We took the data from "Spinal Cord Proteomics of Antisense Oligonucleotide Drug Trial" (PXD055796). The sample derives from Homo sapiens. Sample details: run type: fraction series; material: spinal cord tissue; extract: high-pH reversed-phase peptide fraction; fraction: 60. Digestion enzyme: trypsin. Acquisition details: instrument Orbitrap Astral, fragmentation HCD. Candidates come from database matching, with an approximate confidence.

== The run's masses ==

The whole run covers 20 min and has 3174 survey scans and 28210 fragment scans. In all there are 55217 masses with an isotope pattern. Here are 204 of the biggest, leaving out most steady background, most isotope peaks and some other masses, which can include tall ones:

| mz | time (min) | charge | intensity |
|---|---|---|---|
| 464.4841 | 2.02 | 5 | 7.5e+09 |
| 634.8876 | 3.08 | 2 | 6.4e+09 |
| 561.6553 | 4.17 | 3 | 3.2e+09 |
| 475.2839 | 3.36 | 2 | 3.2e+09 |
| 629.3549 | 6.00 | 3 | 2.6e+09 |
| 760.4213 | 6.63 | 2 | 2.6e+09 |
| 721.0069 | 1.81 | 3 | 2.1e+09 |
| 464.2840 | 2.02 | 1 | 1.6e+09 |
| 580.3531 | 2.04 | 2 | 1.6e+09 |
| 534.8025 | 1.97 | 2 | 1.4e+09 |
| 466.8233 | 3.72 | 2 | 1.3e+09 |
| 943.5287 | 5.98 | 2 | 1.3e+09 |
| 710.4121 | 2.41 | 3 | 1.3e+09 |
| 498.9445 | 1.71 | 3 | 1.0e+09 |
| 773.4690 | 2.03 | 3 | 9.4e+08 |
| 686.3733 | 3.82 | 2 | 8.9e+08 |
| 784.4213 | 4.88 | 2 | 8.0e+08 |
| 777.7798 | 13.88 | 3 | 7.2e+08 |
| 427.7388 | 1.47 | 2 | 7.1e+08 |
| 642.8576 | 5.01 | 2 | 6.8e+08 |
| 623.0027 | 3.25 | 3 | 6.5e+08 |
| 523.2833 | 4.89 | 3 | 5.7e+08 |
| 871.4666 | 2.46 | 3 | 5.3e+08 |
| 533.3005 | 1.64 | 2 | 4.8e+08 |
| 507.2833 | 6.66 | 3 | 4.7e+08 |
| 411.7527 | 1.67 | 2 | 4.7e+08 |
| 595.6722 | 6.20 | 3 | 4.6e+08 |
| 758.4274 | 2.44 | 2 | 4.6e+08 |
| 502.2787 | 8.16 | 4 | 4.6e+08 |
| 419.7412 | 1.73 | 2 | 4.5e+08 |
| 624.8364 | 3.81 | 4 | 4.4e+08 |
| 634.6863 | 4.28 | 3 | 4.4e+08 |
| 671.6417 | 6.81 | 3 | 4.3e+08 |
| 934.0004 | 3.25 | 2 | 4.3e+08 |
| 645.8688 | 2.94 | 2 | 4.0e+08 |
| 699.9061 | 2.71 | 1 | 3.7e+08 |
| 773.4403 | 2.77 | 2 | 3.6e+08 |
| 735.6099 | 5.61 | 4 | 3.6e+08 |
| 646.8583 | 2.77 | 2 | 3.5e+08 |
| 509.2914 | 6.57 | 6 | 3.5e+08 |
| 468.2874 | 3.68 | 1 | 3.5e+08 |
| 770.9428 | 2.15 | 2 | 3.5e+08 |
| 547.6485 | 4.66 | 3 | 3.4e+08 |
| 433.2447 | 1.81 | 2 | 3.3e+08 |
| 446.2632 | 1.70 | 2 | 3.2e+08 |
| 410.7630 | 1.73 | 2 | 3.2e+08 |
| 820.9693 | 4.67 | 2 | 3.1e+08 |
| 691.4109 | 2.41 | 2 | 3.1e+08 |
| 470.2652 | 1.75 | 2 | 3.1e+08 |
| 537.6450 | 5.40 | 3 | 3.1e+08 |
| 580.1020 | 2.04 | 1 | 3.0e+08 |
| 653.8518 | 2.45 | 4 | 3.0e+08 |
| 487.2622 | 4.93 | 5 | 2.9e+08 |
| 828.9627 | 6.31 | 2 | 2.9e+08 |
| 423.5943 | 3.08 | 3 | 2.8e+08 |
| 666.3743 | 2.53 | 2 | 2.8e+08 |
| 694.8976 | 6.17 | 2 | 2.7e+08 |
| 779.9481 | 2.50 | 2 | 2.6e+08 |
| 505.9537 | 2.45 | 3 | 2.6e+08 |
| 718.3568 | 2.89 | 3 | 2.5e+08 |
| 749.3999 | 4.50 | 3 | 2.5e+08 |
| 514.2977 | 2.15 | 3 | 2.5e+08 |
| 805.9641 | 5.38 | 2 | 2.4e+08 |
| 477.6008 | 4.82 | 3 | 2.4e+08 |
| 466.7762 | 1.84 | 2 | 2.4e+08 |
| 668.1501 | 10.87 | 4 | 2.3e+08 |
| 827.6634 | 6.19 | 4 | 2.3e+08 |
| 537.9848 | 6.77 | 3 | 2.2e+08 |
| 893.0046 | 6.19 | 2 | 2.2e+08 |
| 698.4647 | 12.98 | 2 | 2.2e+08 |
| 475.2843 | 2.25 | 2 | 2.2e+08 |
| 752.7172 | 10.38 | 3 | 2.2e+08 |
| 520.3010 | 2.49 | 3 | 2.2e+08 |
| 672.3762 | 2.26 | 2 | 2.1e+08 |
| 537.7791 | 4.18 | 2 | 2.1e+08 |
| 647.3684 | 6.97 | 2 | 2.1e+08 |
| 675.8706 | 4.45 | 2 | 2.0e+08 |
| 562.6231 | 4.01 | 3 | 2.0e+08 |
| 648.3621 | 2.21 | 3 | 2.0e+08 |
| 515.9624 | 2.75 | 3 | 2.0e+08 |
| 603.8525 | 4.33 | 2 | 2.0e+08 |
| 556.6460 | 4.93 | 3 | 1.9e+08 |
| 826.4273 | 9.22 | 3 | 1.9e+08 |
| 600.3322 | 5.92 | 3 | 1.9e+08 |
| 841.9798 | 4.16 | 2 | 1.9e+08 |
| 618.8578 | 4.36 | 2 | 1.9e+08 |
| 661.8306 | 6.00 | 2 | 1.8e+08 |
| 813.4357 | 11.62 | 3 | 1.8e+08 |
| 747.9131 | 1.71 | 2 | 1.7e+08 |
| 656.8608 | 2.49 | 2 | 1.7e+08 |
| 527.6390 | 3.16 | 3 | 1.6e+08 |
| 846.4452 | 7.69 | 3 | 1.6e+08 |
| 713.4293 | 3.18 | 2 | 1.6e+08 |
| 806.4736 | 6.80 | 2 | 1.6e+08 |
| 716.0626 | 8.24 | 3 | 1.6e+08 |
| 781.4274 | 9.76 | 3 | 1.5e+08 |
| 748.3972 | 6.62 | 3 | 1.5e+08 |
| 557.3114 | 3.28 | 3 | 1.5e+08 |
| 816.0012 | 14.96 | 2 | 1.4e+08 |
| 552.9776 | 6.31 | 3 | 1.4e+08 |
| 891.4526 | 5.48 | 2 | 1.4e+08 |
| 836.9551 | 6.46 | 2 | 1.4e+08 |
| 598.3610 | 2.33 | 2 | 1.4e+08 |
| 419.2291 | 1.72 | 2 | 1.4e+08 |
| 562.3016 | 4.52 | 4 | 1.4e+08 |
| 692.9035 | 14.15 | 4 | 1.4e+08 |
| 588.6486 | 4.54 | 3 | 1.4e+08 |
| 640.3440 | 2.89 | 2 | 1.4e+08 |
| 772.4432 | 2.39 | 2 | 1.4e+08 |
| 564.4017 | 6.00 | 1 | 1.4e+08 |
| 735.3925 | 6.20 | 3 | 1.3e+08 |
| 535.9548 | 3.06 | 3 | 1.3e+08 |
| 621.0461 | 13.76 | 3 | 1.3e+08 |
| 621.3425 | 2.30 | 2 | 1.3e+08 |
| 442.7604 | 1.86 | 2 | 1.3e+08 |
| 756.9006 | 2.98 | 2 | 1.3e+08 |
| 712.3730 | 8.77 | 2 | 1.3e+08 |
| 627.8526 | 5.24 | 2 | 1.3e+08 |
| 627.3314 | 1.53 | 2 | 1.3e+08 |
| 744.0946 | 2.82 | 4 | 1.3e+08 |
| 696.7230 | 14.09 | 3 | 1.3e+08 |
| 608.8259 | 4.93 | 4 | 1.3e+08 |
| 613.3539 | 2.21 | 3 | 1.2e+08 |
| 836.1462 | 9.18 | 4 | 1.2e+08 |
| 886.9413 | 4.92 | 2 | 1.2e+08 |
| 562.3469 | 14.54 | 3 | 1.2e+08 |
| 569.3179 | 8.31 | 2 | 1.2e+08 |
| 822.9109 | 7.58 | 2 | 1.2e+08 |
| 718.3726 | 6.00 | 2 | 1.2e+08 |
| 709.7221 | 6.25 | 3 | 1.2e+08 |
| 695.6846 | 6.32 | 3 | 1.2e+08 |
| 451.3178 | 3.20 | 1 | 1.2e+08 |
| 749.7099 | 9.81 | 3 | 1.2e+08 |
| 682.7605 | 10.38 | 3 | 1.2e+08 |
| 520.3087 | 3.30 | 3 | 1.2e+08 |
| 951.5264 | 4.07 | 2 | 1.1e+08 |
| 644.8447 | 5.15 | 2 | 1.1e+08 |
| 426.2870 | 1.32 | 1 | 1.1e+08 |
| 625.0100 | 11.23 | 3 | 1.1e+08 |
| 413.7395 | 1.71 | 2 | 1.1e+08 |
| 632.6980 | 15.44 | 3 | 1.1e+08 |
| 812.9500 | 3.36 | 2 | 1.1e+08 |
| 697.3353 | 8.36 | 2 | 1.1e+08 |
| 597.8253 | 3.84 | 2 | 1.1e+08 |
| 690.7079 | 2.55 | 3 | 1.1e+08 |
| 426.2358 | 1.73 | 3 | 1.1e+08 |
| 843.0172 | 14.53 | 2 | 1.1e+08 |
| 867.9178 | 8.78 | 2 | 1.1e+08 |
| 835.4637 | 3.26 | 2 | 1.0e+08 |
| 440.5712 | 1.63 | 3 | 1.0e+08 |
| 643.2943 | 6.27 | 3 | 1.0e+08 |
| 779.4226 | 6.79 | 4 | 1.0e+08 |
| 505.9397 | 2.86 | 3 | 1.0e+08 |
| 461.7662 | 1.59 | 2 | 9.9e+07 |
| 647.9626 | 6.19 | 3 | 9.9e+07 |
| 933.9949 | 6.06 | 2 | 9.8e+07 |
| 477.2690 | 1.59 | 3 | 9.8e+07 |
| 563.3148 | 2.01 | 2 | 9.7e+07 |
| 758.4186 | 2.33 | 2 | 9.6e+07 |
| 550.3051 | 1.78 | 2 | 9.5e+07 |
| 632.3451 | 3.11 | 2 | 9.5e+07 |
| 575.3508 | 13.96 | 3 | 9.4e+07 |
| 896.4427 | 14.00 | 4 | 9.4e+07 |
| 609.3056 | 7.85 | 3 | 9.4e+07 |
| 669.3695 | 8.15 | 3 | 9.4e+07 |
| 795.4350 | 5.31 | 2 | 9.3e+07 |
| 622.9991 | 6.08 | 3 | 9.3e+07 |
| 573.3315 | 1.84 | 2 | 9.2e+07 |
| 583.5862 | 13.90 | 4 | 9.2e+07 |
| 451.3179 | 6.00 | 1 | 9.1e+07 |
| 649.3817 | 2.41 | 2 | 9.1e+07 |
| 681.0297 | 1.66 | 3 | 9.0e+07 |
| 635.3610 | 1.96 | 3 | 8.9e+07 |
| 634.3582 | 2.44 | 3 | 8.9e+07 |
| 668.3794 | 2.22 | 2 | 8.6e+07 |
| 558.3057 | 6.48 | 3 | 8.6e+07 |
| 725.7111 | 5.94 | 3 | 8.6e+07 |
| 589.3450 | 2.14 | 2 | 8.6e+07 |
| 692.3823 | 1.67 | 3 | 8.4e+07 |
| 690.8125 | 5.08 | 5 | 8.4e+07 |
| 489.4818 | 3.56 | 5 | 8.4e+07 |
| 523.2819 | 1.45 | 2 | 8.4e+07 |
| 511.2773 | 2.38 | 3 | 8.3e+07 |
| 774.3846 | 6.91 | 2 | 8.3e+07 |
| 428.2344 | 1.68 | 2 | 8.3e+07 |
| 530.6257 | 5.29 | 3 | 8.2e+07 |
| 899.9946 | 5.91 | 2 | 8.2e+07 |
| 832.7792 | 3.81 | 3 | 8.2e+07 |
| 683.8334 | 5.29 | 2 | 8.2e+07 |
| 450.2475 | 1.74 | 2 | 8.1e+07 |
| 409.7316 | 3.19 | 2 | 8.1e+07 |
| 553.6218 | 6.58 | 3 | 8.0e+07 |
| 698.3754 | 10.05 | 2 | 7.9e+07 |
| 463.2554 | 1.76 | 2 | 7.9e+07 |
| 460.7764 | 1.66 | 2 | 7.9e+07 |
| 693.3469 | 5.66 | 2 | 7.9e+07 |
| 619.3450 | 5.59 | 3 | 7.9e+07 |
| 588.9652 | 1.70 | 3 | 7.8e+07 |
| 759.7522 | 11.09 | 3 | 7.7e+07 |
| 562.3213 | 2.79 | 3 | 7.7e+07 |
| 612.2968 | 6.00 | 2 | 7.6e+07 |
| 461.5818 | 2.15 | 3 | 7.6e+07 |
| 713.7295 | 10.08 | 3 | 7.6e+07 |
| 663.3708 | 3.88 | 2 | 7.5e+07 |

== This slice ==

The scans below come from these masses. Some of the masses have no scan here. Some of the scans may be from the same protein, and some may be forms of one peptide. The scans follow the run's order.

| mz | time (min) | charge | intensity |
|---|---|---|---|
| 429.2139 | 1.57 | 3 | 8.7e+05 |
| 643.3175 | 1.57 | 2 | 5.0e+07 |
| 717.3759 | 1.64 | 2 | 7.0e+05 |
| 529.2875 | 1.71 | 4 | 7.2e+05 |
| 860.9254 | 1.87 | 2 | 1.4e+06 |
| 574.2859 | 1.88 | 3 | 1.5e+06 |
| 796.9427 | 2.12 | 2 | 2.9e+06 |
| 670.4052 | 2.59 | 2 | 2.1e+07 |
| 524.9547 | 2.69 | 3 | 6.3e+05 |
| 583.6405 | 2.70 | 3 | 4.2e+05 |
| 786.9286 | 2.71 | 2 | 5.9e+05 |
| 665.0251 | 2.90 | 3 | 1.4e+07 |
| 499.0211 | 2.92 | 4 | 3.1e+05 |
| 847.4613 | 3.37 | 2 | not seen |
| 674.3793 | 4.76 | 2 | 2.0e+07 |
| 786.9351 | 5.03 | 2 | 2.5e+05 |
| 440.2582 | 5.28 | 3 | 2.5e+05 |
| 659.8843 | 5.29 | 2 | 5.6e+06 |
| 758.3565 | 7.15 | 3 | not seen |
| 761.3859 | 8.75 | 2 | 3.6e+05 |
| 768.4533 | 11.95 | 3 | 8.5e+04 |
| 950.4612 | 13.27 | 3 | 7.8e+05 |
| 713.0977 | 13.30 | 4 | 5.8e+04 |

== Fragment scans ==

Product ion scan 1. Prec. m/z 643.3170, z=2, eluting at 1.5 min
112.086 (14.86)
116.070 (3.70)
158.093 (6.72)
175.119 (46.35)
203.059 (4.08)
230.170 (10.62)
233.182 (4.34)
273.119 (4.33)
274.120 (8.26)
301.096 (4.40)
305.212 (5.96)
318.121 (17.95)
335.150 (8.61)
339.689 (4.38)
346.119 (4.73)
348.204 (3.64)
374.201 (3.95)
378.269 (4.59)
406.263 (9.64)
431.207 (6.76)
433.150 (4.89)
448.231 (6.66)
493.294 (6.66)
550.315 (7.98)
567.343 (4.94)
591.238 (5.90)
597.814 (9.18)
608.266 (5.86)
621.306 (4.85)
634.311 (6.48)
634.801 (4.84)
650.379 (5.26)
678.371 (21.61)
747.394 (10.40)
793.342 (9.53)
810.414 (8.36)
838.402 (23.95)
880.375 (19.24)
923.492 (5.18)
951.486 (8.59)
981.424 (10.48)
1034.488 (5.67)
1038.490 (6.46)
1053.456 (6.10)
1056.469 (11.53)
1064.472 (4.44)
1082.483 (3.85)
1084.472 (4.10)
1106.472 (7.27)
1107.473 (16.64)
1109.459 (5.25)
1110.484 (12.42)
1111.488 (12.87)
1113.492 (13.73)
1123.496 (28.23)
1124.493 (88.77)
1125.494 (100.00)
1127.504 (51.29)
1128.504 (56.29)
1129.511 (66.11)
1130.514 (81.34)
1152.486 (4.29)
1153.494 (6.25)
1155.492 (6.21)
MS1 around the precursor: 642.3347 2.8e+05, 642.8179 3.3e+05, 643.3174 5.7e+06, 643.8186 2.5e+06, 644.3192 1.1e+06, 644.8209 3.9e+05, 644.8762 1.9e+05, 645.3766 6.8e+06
Rank 1: [+304.2071]-TSGQC[+57.0215]LC[+57.0215]R
Confidence in the match: near certain, 99%
Fragment annotation: 112.086 (immonium R-NH3); 158.093 (y1-NH3+); 175.119 (y1+); 273.119 (internal-SGQ); 305.212 (tag ion); 318.121 (y2-NH3+); 335.150 (y2+); 346.119 (internal-GQC[+57.0215]); 378.269 (a1+); 406.263 (b1+); 431.207 (y3-NH3+); 433.150 (internal-SGQC[+57.0215]); 448.231 (y3+); 493.294 (b2+); 550.315 (b3+); 591.238 (y4-NH3+); 608.266 (y4+); 634.311 (p-H2O++); 634.801 (p-NH3++); 650.379 (a4+); 678.371 (b4+); 793.342 (y6+); 810.414 (a5+); 838.402 (b5+); 880.375 (y7+); 923.492 (a6+); 951.486 (b6+)

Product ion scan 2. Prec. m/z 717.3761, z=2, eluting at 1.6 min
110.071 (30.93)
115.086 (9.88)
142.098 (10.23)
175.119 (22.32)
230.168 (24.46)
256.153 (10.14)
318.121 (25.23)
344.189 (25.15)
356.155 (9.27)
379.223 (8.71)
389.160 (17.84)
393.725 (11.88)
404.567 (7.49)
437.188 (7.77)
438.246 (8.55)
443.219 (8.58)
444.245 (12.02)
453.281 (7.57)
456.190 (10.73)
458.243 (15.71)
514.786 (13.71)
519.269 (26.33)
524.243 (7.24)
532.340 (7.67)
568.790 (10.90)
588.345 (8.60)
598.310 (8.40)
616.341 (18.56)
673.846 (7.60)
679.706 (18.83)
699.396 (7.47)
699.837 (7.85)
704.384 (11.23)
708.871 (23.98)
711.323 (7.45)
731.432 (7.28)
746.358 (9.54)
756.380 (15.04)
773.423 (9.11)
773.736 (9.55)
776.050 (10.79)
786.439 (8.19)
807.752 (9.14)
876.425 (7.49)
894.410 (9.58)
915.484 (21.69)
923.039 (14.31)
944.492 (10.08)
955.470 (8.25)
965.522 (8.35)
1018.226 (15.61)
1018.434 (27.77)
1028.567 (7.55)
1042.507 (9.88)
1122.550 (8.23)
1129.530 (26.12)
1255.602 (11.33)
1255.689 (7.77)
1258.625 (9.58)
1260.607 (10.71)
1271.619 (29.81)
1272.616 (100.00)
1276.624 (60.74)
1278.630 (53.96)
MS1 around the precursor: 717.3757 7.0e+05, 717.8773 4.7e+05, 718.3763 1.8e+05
Rank 1: [+304.2071]-SSHAVELAC[+57.0215]R
Confidence in the match: near certain, 99%
Fragment annotation: 110.071 (immonium H); 175.119 (y1+); 318.121 (y2-NH3+); 389.160 (y3-NH3+); 393.725 (b5++); 458.243 (b6++); 514.786 (b7++); 519.269 (y4+); 588.345 (a3+); 616.341 (b3+); 786.439 (b5+); 915.484 (b6+); 955.470 (y8+); 1028.567 (b7+); 1042.507 (y9+)

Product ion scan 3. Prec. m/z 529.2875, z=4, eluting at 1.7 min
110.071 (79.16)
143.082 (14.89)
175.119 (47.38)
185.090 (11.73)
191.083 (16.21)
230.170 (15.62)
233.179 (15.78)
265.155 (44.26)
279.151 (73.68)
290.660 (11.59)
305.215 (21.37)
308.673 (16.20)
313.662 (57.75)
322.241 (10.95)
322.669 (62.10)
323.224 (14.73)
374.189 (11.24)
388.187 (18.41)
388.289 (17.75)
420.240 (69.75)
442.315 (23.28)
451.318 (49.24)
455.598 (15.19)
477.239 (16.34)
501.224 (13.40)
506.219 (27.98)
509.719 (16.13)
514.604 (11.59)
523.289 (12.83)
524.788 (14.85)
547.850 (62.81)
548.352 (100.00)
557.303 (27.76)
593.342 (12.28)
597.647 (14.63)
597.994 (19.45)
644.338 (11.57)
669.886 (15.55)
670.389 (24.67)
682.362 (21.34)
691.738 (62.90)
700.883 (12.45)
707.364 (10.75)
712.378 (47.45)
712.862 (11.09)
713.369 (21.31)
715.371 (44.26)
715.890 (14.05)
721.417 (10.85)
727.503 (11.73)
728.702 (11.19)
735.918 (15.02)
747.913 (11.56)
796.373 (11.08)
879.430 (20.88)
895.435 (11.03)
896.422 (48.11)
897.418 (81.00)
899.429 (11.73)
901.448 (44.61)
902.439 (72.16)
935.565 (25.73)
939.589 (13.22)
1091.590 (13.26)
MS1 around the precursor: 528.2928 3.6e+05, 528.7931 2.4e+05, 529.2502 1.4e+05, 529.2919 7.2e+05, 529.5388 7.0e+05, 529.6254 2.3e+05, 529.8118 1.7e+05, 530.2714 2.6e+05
Rank 1: [+304.2071]-DHSMEDPDK[+304.2071]K[+304.2071]
Confidence in the match: near certain, 99%
Fragment annotation: 110.071 (immonium H); 279.151 (b2++); 305.215 (tag ion); 313.662 (b3-H2O++); 322.669 (b3++); 388.187 (b4++); 420.240 (b1+); 442.315 (y2++); 451.318 (y1+); 501.224 (b6-H2O++); 524.788 (p-H2O++++); 548.352 (y4++); 557.303 (b2+); 644.338 (b3+); 670.389 (y6++); 735.918 (y7++)

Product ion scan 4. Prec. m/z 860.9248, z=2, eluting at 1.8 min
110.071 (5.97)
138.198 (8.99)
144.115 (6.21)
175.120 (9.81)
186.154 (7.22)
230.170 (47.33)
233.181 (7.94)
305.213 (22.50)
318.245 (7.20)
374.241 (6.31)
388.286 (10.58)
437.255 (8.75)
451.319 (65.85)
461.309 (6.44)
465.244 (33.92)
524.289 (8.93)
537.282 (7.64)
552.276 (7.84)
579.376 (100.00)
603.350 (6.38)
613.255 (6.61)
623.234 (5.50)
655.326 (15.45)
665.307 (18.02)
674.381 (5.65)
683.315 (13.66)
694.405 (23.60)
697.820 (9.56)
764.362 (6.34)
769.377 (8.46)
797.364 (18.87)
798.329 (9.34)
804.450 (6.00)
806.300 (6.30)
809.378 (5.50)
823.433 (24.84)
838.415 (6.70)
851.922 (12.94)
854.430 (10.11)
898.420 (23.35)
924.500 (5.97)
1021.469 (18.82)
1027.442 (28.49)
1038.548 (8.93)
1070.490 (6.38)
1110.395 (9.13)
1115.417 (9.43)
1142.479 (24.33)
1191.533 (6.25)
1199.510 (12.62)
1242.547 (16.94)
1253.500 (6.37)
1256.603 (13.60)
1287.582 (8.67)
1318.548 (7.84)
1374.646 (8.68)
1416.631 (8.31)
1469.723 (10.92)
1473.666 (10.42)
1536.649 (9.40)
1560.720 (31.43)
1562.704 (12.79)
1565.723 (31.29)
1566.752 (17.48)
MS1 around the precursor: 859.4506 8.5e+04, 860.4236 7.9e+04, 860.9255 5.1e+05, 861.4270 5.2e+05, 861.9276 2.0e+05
Rank 1: [+304.2071]-C[+57.0215]SMNTEDGAK[+304.2071]
Confidence in the match: near certain, 99%
Fragment annotation: 305.213 (tag ion); 437.255 (a1+); 451.319 (y1+); 465.244 (b1+); 524.289 (a2+); 552.276 (b2+); 579.376 (y3+); 655.326 (a3+); 665.307 (b3-H2O+); 683.315 (b3+); 694.405 (y4+); 797.364 (b4+); 823.433 (y5+); 851.922 (p-H2O++); 898.420 (b5+); 924.500 (y6+); 1027.442 (b6+); 1038.548 (y7+); 1142.479 (b7+); 1199.510 (b8+); 1253.500 (b9-NH3+); 1256.603 (y9+)

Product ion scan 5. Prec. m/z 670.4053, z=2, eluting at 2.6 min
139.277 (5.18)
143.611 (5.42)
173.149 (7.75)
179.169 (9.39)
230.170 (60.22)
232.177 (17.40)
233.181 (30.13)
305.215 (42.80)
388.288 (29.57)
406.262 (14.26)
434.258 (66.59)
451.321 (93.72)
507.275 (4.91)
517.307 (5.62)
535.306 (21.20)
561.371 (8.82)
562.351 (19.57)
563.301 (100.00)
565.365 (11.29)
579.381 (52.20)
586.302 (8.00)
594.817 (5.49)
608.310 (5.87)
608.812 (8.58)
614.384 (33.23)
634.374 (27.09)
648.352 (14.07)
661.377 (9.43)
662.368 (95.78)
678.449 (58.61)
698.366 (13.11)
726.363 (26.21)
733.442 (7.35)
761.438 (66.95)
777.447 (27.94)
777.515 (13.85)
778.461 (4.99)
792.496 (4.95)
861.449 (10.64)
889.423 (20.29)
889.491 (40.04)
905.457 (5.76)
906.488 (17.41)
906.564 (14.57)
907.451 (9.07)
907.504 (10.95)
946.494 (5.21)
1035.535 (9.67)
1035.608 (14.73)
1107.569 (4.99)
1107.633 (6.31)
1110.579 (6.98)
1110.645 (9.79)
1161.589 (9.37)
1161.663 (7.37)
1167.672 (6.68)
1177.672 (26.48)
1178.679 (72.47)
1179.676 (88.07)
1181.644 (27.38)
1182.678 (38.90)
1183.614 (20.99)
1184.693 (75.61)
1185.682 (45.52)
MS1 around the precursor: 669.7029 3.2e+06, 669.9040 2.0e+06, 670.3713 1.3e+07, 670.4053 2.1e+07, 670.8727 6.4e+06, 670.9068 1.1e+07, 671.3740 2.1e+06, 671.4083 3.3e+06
Rank 1: unknown

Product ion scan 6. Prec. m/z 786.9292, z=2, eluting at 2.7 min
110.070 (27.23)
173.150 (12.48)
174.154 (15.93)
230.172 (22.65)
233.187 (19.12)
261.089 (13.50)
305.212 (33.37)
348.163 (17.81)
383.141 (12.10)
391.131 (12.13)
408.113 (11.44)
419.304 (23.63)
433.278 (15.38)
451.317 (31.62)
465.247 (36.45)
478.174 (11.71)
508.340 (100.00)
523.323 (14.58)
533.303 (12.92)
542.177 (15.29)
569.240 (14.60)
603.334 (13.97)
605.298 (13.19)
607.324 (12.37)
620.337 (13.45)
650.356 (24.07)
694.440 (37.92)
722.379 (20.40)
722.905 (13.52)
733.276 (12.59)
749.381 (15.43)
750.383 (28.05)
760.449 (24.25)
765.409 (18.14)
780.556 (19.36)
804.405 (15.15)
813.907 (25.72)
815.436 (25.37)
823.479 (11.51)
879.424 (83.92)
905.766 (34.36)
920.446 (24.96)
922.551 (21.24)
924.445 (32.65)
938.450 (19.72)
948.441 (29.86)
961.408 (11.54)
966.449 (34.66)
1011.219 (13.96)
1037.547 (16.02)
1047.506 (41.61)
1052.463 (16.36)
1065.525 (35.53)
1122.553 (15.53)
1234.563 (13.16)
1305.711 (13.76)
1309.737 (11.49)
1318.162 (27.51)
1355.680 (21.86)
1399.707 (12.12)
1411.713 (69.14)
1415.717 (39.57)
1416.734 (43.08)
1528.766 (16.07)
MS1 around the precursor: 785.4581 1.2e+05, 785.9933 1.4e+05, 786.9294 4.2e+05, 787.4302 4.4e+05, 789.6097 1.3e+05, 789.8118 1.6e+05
Rank 1: [+304.2071]-C[+57.0215]GEVESVGK[+304.2071]
Confidence in the match: near certain, 99%
Fragment annotation: 305.212 (tag ion); 451.317 (y1+); 465.247 (b1+); 508.340 (y2+); 694.440 (y4+); 722.379 (a4+); 750.383 (b4+); 823.479 (y5+); 879.424 (b5+); 922.551 (y6+); 938.450 (a6+); 948.441 (b6-H2O+); 966.449 (b6+); 1047.506 (b7-H2O+); 1065.525 (b7+); 1122.553 (b8+)

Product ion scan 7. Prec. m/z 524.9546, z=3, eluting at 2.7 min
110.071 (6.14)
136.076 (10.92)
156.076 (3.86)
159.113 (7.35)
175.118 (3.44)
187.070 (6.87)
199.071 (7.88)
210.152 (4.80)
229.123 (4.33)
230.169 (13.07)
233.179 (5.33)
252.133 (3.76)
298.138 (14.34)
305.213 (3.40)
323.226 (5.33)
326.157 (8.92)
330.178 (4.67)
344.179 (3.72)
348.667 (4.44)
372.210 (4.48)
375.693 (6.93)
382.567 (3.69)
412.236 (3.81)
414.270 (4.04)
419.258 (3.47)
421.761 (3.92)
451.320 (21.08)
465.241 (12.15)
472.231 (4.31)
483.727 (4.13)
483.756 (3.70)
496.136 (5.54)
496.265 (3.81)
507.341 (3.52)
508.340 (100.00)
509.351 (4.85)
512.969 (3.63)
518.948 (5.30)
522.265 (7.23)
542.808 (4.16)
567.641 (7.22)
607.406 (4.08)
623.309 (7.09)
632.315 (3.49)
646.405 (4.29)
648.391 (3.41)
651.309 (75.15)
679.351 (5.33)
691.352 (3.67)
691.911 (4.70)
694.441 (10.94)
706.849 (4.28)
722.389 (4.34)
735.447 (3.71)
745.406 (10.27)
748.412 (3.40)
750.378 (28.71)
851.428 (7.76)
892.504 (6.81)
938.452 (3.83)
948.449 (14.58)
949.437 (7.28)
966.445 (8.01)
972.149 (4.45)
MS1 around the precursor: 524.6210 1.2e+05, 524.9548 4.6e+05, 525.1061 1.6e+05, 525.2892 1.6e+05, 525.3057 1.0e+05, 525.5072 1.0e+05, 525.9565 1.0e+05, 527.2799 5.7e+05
Same neutral mass as scan 6, in a different charge state and at about the same time. Shared peaks include that scan's b1+, b4+, b6+, y1+, y2+ and y4+.
Rank 1: [+304.2071]-C[+57.0215]GEVESVGK[+304.2071]
Confidence in the match: near certain, 99%
Fragment annotation: 187.070 (internal-GE); 305.213 (tag ion); 451.320 (y1+); 465.241 (b1+); 508.340 (y2+); 518.948 (p-H2O+++); 522.265 (b2+); 607.406 (y3+); 623.309 (a3+); 651.309 (b3+); 694.441 (y4+); 750.378 (b4+); 938.452 (a6+); 948.449 (b6-H2O+); 966.445 (b6+)

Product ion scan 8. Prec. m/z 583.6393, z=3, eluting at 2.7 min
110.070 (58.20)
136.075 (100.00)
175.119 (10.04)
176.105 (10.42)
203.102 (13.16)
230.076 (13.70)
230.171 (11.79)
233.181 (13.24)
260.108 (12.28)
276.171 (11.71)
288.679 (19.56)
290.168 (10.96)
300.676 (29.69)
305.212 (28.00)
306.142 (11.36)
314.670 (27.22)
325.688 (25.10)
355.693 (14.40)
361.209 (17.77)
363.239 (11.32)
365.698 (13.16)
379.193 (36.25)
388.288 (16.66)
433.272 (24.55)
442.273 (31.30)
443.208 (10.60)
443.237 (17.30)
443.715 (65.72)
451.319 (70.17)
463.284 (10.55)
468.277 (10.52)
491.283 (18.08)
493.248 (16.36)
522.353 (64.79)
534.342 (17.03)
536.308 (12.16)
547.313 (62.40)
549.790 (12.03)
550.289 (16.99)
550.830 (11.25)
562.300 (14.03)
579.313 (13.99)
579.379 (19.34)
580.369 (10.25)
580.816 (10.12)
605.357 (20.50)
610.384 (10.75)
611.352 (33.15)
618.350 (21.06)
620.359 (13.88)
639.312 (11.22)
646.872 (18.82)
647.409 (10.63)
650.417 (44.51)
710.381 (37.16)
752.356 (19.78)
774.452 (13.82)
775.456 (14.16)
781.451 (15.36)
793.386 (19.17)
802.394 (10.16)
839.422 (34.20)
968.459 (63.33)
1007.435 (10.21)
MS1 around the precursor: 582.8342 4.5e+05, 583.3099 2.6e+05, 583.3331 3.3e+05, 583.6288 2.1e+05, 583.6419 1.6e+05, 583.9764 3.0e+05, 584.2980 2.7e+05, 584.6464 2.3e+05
Rank 1: [+304.2071]-QNYEEMQAK[+304.2071]
Confidence in the match: near certain, 99%
Fragment annotation: 136.075 (immonium Y); 305.212 (tag ion); 433.272 (b1+); 451.319 (y1+); 522.353 (y2+); 547.313 (b2+); 650.417 (y3+); 710.381 (b3+); 781.451 (y4+); 839.422 (b4+); 968.459 (b5+)

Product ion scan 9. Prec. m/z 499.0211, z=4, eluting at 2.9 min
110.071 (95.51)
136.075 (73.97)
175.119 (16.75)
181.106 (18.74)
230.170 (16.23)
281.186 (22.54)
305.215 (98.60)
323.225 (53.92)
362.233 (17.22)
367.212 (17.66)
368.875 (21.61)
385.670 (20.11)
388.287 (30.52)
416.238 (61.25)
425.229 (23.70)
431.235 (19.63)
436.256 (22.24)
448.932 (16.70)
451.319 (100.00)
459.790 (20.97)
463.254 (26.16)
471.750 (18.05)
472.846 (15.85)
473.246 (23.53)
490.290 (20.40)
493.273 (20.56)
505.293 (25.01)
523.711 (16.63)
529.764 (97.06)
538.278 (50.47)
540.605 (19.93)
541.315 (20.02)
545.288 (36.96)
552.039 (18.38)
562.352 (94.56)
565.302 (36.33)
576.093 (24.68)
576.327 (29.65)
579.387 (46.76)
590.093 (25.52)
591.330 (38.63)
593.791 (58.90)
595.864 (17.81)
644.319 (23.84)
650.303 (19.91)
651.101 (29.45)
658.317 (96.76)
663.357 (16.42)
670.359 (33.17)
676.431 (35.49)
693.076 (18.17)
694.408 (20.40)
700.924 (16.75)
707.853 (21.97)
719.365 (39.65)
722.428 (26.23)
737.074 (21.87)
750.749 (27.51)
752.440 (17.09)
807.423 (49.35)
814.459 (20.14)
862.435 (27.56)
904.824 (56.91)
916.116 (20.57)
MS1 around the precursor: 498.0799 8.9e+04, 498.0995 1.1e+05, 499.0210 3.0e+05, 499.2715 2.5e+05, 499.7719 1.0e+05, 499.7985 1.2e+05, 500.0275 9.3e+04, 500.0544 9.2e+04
Rank 1: [+304.2071]-MEELHNQEVQK[+304.2071]
Confidence in the match: near certain, 99%
Fragment annotation: 110.071 (immonium H); 305.215 (tag ion); 436.256 (b1+); 451.319 (y1+); 529.764 (b6++); 562.352 (y2-NH3+); 565.302 (b2+); 579.387 (y2+); 593.791 (b7++); 658.317 (b8++); 707.853 (b9++); 807.423 (b4+)

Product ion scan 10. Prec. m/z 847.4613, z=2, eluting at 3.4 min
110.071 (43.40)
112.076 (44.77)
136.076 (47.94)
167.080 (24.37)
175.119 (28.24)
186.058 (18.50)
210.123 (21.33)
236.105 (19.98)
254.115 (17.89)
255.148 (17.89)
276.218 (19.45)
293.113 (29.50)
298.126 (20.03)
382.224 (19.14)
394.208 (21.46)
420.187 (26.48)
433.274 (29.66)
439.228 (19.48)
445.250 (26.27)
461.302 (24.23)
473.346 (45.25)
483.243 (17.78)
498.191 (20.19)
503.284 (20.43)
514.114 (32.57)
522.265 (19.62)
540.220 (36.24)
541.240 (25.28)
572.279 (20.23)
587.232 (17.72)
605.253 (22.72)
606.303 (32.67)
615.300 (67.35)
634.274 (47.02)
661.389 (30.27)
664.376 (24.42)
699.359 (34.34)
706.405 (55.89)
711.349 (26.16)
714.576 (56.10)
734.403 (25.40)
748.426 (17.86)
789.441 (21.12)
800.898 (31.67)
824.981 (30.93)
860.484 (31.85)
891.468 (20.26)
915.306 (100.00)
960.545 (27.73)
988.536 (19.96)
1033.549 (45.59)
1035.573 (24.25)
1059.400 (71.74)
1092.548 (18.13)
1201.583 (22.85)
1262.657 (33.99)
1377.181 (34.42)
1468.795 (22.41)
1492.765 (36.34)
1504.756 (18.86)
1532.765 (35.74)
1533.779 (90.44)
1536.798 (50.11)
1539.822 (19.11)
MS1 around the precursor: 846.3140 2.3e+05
Rank 1: [+304.2071]-QVEQAVQTAPYR
Confidence in the match: very likely, 90%
Fragment annotation: 136.076 (immonium Y); 175.119 (y1+); 433.274 (b1+); 661.389 (b3+); 789.441 (b4+); 860.484 (b5+); 1033.549 (y9+)

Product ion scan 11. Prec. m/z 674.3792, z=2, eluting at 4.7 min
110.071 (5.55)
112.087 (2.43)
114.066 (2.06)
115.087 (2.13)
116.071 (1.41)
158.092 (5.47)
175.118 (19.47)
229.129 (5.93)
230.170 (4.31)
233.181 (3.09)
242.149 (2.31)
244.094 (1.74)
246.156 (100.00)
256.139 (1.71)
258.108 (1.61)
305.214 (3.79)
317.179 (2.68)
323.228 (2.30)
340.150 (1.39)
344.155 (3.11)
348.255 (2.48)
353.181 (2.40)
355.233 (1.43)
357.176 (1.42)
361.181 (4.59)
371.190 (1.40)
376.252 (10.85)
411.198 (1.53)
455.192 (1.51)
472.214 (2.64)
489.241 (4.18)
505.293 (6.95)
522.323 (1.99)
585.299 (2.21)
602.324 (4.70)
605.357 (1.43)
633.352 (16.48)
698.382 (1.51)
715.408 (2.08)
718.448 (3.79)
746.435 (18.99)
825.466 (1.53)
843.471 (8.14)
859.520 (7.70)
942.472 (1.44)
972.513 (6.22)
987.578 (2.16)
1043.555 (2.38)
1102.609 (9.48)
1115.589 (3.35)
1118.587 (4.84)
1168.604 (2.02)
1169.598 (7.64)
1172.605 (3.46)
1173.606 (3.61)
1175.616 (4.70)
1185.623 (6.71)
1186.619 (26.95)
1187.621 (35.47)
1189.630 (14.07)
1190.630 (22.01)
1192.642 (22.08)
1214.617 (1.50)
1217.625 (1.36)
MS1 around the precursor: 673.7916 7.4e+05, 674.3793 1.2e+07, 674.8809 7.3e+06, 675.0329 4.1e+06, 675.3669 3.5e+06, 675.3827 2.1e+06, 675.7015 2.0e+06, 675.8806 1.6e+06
Rank 1: [+304.2071]-AEQLLQDAR
Confidence in the match: near certain, 99%
Fragment annotation: 112.087 (immonium R-NH3); 158.092 (y1-NH3+); 175.118 (y1+); 229.129 (y2-NH3+); 242.149 (internal-QL); 244.094 (internal-QD); 246.156 (y2+); 258.108 (internal-EQ); 305.214 (tag ion); 344.155 (y3-NH3+); 348.255 (a1+); 353.181 (internal-EQL-H2O); 355.233 (internal-QLL); 357.176 (internal-LQD); 361.181 (y3+); 371.190 (internal-EQL); 376.252 (b1+); 472.214 (y4-NH3+); 489.241 (y4+); 505.293 (b2+); 585.299 (y5-NH3+); 602.324 (y5+); 605.357 (a3+); 633.352 (b3+); 698.382 (y6-NH3+); 715.408 (y6+); 746.435 (b4+); 843.471 (y7+); 859.520 (b5+); 972.513 (y8+); 987.578 (b6+); 1102.609 (b7+)

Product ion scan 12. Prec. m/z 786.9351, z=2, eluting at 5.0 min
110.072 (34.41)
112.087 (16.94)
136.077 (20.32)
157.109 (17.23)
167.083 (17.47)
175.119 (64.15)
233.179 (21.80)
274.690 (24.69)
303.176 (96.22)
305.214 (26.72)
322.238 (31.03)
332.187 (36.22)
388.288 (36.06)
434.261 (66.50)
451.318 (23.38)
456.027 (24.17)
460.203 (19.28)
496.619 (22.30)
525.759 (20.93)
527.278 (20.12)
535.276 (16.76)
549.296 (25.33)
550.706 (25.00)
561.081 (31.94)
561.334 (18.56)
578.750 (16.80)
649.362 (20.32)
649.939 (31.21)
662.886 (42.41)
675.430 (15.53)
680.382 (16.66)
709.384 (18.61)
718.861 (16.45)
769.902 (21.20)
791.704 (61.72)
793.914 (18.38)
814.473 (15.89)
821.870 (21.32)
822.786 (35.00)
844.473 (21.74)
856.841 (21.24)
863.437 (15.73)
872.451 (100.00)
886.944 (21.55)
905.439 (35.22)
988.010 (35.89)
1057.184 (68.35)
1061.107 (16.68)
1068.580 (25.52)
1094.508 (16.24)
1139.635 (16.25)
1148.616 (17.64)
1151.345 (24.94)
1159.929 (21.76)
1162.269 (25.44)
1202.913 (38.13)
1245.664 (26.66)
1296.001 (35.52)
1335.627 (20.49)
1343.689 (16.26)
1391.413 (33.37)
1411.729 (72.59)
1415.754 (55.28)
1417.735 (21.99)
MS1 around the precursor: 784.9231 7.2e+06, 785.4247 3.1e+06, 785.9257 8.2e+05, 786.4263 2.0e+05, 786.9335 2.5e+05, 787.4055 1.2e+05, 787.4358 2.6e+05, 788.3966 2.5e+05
Rank 1: [+304.2071]-EAPGNVGLLDQR
Confidence in the match: likely, 75%
Fragment annotation: 112.087 (immonium R-NH3); 157.109 (y1-H2O+); 175.119 (y1+); 303.176 (y2+); 305.214 (tag ion); 434.261 (b1+); 1068.580 (y10+); 1139.635 (y11+)

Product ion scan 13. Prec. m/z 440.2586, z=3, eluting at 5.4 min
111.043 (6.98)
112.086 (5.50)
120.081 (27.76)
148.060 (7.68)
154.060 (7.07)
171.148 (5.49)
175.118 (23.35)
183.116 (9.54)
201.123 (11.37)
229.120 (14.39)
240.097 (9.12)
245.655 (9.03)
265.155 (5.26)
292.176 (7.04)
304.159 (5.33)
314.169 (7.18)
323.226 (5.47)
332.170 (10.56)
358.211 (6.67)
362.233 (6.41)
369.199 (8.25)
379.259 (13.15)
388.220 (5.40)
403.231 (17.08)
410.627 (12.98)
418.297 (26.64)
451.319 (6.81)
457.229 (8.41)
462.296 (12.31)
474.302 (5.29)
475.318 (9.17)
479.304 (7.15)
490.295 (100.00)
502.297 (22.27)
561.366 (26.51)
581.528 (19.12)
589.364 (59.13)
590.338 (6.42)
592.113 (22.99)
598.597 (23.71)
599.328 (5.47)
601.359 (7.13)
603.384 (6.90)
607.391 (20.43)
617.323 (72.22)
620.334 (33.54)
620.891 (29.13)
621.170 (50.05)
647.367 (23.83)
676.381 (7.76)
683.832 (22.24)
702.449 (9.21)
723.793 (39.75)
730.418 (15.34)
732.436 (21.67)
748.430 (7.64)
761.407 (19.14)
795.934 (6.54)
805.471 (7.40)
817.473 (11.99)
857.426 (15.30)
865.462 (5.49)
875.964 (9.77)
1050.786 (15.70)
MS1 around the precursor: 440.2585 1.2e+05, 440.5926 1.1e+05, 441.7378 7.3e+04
Rank 1: [+304.2071]-GQVLDVVER
Confidence in the match: near certain, 99%
Fragment annotation: 112.086 (immonium R-NH3); 175.118 (y1+); 304.159 (y2+); 314.169 (internal-DVV); 362.233 (b1+); 403.231 (y3+); 462.296 (a2+); 490.295 (b2+); 502.297 (y4+); 561.366 (a3+); 589.364 (b3+); 617.323 (y5+); 702.449 (b4+); 730.418 (y6+); 817.473 (b5+)

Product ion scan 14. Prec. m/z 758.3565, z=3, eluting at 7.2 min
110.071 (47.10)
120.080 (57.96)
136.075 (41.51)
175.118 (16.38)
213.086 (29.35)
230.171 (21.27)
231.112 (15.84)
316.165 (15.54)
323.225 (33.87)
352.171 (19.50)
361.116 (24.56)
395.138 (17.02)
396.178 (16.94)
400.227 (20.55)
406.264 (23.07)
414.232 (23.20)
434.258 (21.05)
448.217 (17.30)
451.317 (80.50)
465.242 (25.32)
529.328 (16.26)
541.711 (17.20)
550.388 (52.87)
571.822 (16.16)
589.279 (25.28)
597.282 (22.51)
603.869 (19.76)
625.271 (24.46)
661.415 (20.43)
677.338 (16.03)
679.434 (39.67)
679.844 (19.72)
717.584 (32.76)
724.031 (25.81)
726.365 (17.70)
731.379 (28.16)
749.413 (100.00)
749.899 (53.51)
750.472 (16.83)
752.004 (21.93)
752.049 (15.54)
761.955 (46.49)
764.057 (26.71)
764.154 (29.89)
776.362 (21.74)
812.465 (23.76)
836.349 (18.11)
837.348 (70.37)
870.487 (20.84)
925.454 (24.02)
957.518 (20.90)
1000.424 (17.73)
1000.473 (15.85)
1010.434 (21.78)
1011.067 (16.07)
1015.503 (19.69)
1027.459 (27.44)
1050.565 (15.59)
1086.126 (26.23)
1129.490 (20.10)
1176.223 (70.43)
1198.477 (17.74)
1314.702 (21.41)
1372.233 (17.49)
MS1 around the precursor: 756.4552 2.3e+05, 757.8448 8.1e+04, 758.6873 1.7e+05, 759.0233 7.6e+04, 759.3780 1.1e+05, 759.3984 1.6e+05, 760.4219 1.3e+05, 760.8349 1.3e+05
Rank 1: [+304.2071]-C[+57.0215]C[+57.0215]PDYESFC[+57.0215]AEVK[+304.2071]
Confidence in the match: very likely, 95%
Fragment annotation: 120.080 (immonium F); 136.075 (immonium Y); 361.116 (internal-C[+57.0215]AE); 395.138 (internal-SFC[+57.0215]); 451.317 (y1+); 465.242 (b1+); 550.388 (y2+); 597.282 (a2+); 625.271 (b2+); 661.415 (y3-H2O+); 679.434 (y3+); 750.472 (y4+); 776.362 (y10++); 837.348 (b4+); 1000.424 (b5+); 1198.477 (b7-H2O+)

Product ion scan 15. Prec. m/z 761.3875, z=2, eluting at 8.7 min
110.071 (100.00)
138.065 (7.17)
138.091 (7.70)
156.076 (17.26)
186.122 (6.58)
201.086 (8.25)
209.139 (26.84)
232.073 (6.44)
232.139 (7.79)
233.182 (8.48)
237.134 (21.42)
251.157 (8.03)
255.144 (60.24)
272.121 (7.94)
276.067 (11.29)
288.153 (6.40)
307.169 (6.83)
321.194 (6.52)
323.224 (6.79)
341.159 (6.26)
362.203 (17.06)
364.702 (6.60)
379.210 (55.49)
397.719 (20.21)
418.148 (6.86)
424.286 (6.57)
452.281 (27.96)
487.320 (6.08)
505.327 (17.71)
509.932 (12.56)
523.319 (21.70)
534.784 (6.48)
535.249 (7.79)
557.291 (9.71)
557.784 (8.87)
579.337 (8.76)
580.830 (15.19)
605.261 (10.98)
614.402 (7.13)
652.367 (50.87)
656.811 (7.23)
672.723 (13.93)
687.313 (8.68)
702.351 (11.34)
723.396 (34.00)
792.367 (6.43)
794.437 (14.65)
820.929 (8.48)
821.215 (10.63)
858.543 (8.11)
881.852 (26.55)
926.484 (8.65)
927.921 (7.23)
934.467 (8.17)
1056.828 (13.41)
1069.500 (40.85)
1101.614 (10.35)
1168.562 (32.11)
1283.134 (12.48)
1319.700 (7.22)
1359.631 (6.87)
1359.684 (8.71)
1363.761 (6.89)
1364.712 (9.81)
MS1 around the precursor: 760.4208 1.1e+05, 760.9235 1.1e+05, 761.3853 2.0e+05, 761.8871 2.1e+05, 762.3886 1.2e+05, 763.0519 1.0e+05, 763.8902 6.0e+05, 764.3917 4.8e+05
Rank 1: [+304.2071]-FAEAAC[+57.0215]DVVHV
Confidence in the match: near certain, 99%
Fragment annotation: 110.071 (immonium H); 237.134 (y2-H2O+); 255.144 (y2+); 272.121 (internal-AEA); 424.286 (a1+); 452.281 (b1+); 523.319 (b2+); 652.367 (b3+); 723.396 (b4+); 794.437 (b5+); 1069.500 (b7+); 1168.562 (b8+)

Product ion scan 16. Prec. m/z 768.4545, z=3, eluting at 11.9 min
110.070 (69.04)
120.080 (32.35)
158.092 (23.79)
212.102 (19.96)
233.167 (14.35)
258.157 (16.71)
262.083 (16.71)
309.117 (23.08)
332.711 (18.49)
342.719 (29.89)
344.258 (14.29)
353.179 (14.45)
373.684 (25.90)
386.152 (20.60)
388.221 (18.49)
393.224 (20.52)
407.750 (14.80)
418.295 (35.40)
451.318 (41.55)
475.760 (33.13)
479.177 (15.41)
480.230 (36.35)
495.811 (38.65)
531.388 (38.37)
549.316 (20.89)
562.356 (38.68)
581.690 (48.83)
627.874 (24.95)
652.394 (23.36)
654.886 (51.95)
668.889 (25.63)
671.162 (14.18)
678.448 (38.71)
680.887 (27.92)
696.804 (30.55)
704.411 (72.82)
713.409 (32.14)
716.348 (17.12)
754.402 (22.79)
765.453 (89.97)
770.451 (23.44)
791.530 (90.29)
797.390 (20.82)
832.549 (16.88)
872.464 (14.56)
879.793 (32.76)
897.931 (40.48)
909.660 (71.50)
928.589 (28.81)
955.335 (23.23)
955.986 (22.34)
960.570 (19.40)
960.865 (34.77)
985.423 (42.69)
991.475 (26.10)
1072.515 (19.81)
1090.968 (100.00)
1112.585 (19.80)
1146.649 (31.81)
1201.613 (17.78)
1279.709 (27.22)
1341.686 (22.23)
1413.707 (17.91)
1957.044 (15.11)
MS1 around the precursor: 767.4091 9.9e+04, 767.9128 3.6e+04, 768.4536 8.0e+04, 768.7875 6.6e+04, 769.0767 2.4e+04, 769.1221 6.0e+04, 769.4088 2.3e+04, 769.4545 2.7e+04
Rank 1: [+304.2071]-LIFLHPNNTALWQK[+304.2071]
Confidence in the match: very likely, 95%
Fragment annotation: 110.070 (immonium H); 120.080 (immonium F); 418.295 (b1+); 451.318 (y1+); 668.889 (b9-H2O++); 678.448 (b3+); 713.409 (b10++); 765.453 (y3+); 791.530 (b4+); 928.589 (b5+); 1146.649 (y7-H2O+)

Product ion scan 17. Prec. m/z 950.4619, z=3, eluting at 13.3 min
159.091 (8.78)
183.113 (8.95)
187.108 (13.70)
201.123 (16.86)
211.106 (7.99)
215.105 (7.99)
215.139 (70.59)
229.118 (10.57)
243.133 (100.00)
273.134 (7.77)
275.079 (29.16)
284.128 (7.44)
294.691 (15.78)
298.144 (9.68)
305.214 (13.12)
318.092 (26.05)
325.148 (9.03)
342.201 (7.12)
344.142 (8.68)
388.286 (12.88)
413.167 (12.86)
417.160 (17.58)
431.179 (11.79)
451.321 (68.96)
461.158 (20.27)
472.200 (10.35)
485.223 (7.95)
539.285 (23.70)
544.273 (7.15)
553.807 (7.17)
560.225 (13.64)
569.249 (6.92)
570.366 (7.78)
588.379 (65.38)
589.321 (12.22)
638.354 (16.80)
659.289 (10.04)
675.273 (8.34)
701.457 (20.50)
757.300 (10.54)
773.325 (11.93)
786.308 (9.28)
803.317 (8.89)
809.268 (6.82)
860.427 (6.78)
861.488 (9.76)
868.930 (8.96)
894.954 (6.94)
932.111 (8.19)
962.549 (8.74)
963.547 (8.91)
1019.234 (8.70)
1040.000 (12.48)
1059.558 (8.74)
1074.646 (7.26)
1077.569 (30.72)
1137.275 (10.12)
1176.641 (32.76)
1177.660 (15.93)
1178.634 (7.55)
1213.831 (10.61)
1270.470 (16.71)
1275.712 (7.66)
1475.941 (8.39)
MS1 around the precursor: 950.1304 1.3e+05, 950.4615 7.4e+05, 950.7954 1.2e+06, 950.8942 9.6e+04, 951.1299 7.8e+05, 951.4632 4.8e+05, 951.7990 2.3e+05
Rank 1: LEVSDDLENVC[+57.0215]NWVVDTC[+57.0215]LHK[+304.2071]
Confidence in the match: near certain, 99%
Fragment annotation: 159.091 (immonium W); 187.108 (internal-VS); 201.123 (internal-EV-CO); 211.106 (internal-EV-H2O); 215.139 (a2+); 229.118 (internal-EV); 243.133 (b2+); 275.079 (internal-C[+57.0215]N); 294.691 (y2++); 305.214 (tag ion); 318.092 (internal-SDD); 342.201 (b3+); 344.142 (internal-DDL); 417.160 (internal-VSDD); 431.179 (internal-EVSD); 451.321 (y1+); 461.158 (internal-C[+57.0215]NW); 472.200 (internal-DLEN); 539.285 (y6++); 560.225 (internal-VC[+57.0215]NW); 570.366 (y2-H2O+); 588.379 (y2+); 638.354 (y8++); 659.289 (b6+); 701.457 (y3+); 861.488 (y4+); 962.549 (y5+); 963.547 (y5+ iso1); 1059.558 (y6-H2O+); 1077.569 (y6+); 1176.641 (y7+); 1275.712 (y8+)

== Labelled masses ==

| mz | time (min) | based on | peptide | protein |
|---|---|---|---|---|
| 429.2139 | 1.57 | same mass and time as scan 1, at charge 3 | [+304.2071]-TSGQC[+57.0215]LC[+57.0215]R | LAMB2 |
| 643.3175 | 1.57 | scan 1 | [+304.2071]-TSGQC[+57.0215]LC[+57.0215]R | LAMB2 |
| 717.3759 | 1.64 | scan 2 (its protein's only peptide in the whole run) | [+304.2071]-SSHAVELAC[+57.0215]R | ATXN10 (rests on one peptide) |
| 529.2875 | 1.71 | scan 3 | [+304.2071]-DHSMEDPDK[+304.2071]K[+304.2071] | UBE2O |
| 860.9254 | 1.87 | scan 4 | [+304.2071]-C[+57.0215]SMNTEDGAK[+304.2071] | UBE2O |
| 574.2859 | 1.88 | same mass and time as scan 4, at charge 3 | [+304.2071]-C[+57.0215]SMNTEDGAK[+304.2071] | UBE2O |
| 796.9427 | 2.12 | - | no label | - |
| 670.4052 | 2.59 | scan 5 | no label | - |
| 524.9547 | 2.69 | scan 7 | [+304.2071]-C[+57.0215]GEVESVGK[+304.2071] | IPO13 |
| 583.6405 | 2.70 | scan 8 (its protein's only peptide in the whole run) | [+304.2071]-QNYEEMQAK[+304.2071] | POLR2M (rests on one peptide) |
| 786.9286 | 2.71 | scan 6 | [+304.2071]-C[+57.0215]GEVESVGK[+304.2071] | IPO13 |
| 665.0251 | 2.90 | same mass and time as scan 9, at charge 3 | [+304.2071]-MEELHNQEVQK[+304.2071] | NONO |
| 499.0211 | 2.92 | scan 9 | [+304.2071]-MEELHNQEVQK[+304.2071] | NONO |
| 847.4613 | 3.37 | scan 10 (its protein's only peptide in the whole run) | [+304.2071]-QVEQAVQTAPYR | BSN (rests on one peptide) |
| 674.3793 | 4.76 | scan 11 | [+304.2071]-AEQLLQDAR | LAMB2 |
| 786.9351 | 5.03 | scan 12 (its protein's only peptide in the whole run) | [+304.2071]-EAPGNVGLLDQR (uncertain) | ACHE, if the peptide is right (rests on one peptide) |
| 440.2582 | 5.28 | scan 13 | [+304.2071]-GQVLDVVER | LAMB2 |
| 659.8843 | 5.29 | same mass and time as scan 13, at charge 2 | [+304.2071]-GQVLDVVER | LAMB2 |
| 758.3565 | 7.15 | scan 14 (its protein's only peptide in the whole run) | [+304.2071]-C[+57.0215]C[+57.0215]PDYESFC[+57.0215]AEVK[+304.2071] | PRG4 (rests on one peptide) |
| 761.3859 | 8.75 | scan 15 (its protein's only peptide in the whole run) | [+304.2071]-FAEAAC[+57.0215]DVVHV | CD38 (rests on one peptide) |
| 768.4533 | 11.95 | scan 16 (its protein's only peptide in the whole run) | [+304.2071]-LIFLHPNNTALWQK[+304.2071] | NRDE2 (rests on one peptide) |
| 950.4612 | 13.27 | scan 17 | LEVSDDLENVC[+57.0215]NWVVDTC[+57.0215]LHK[+304.2071] | PPM1B |
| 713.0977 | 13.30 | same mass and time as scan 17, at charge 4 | LEVSDDLENVC[+57.0215]NWVVDTC[+57.0215]LHK[+304.2071] | PPM1B |

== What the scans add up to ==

- Scans 1, 11 and 13: 3 peptides of Laminin subunit beta-2 (LAMB2, P55268). These scans cover residues 576-584, 846-853 and 1583-1591 of its 1798 residues.
- Scans 3 and 4: 2 peptides of (E3-independent) E2 ubiquitin-conjugating enzyme (UBE2O, Q9C0C9). These scans cover residues 230-239 and 409-418 of its 1292 residues.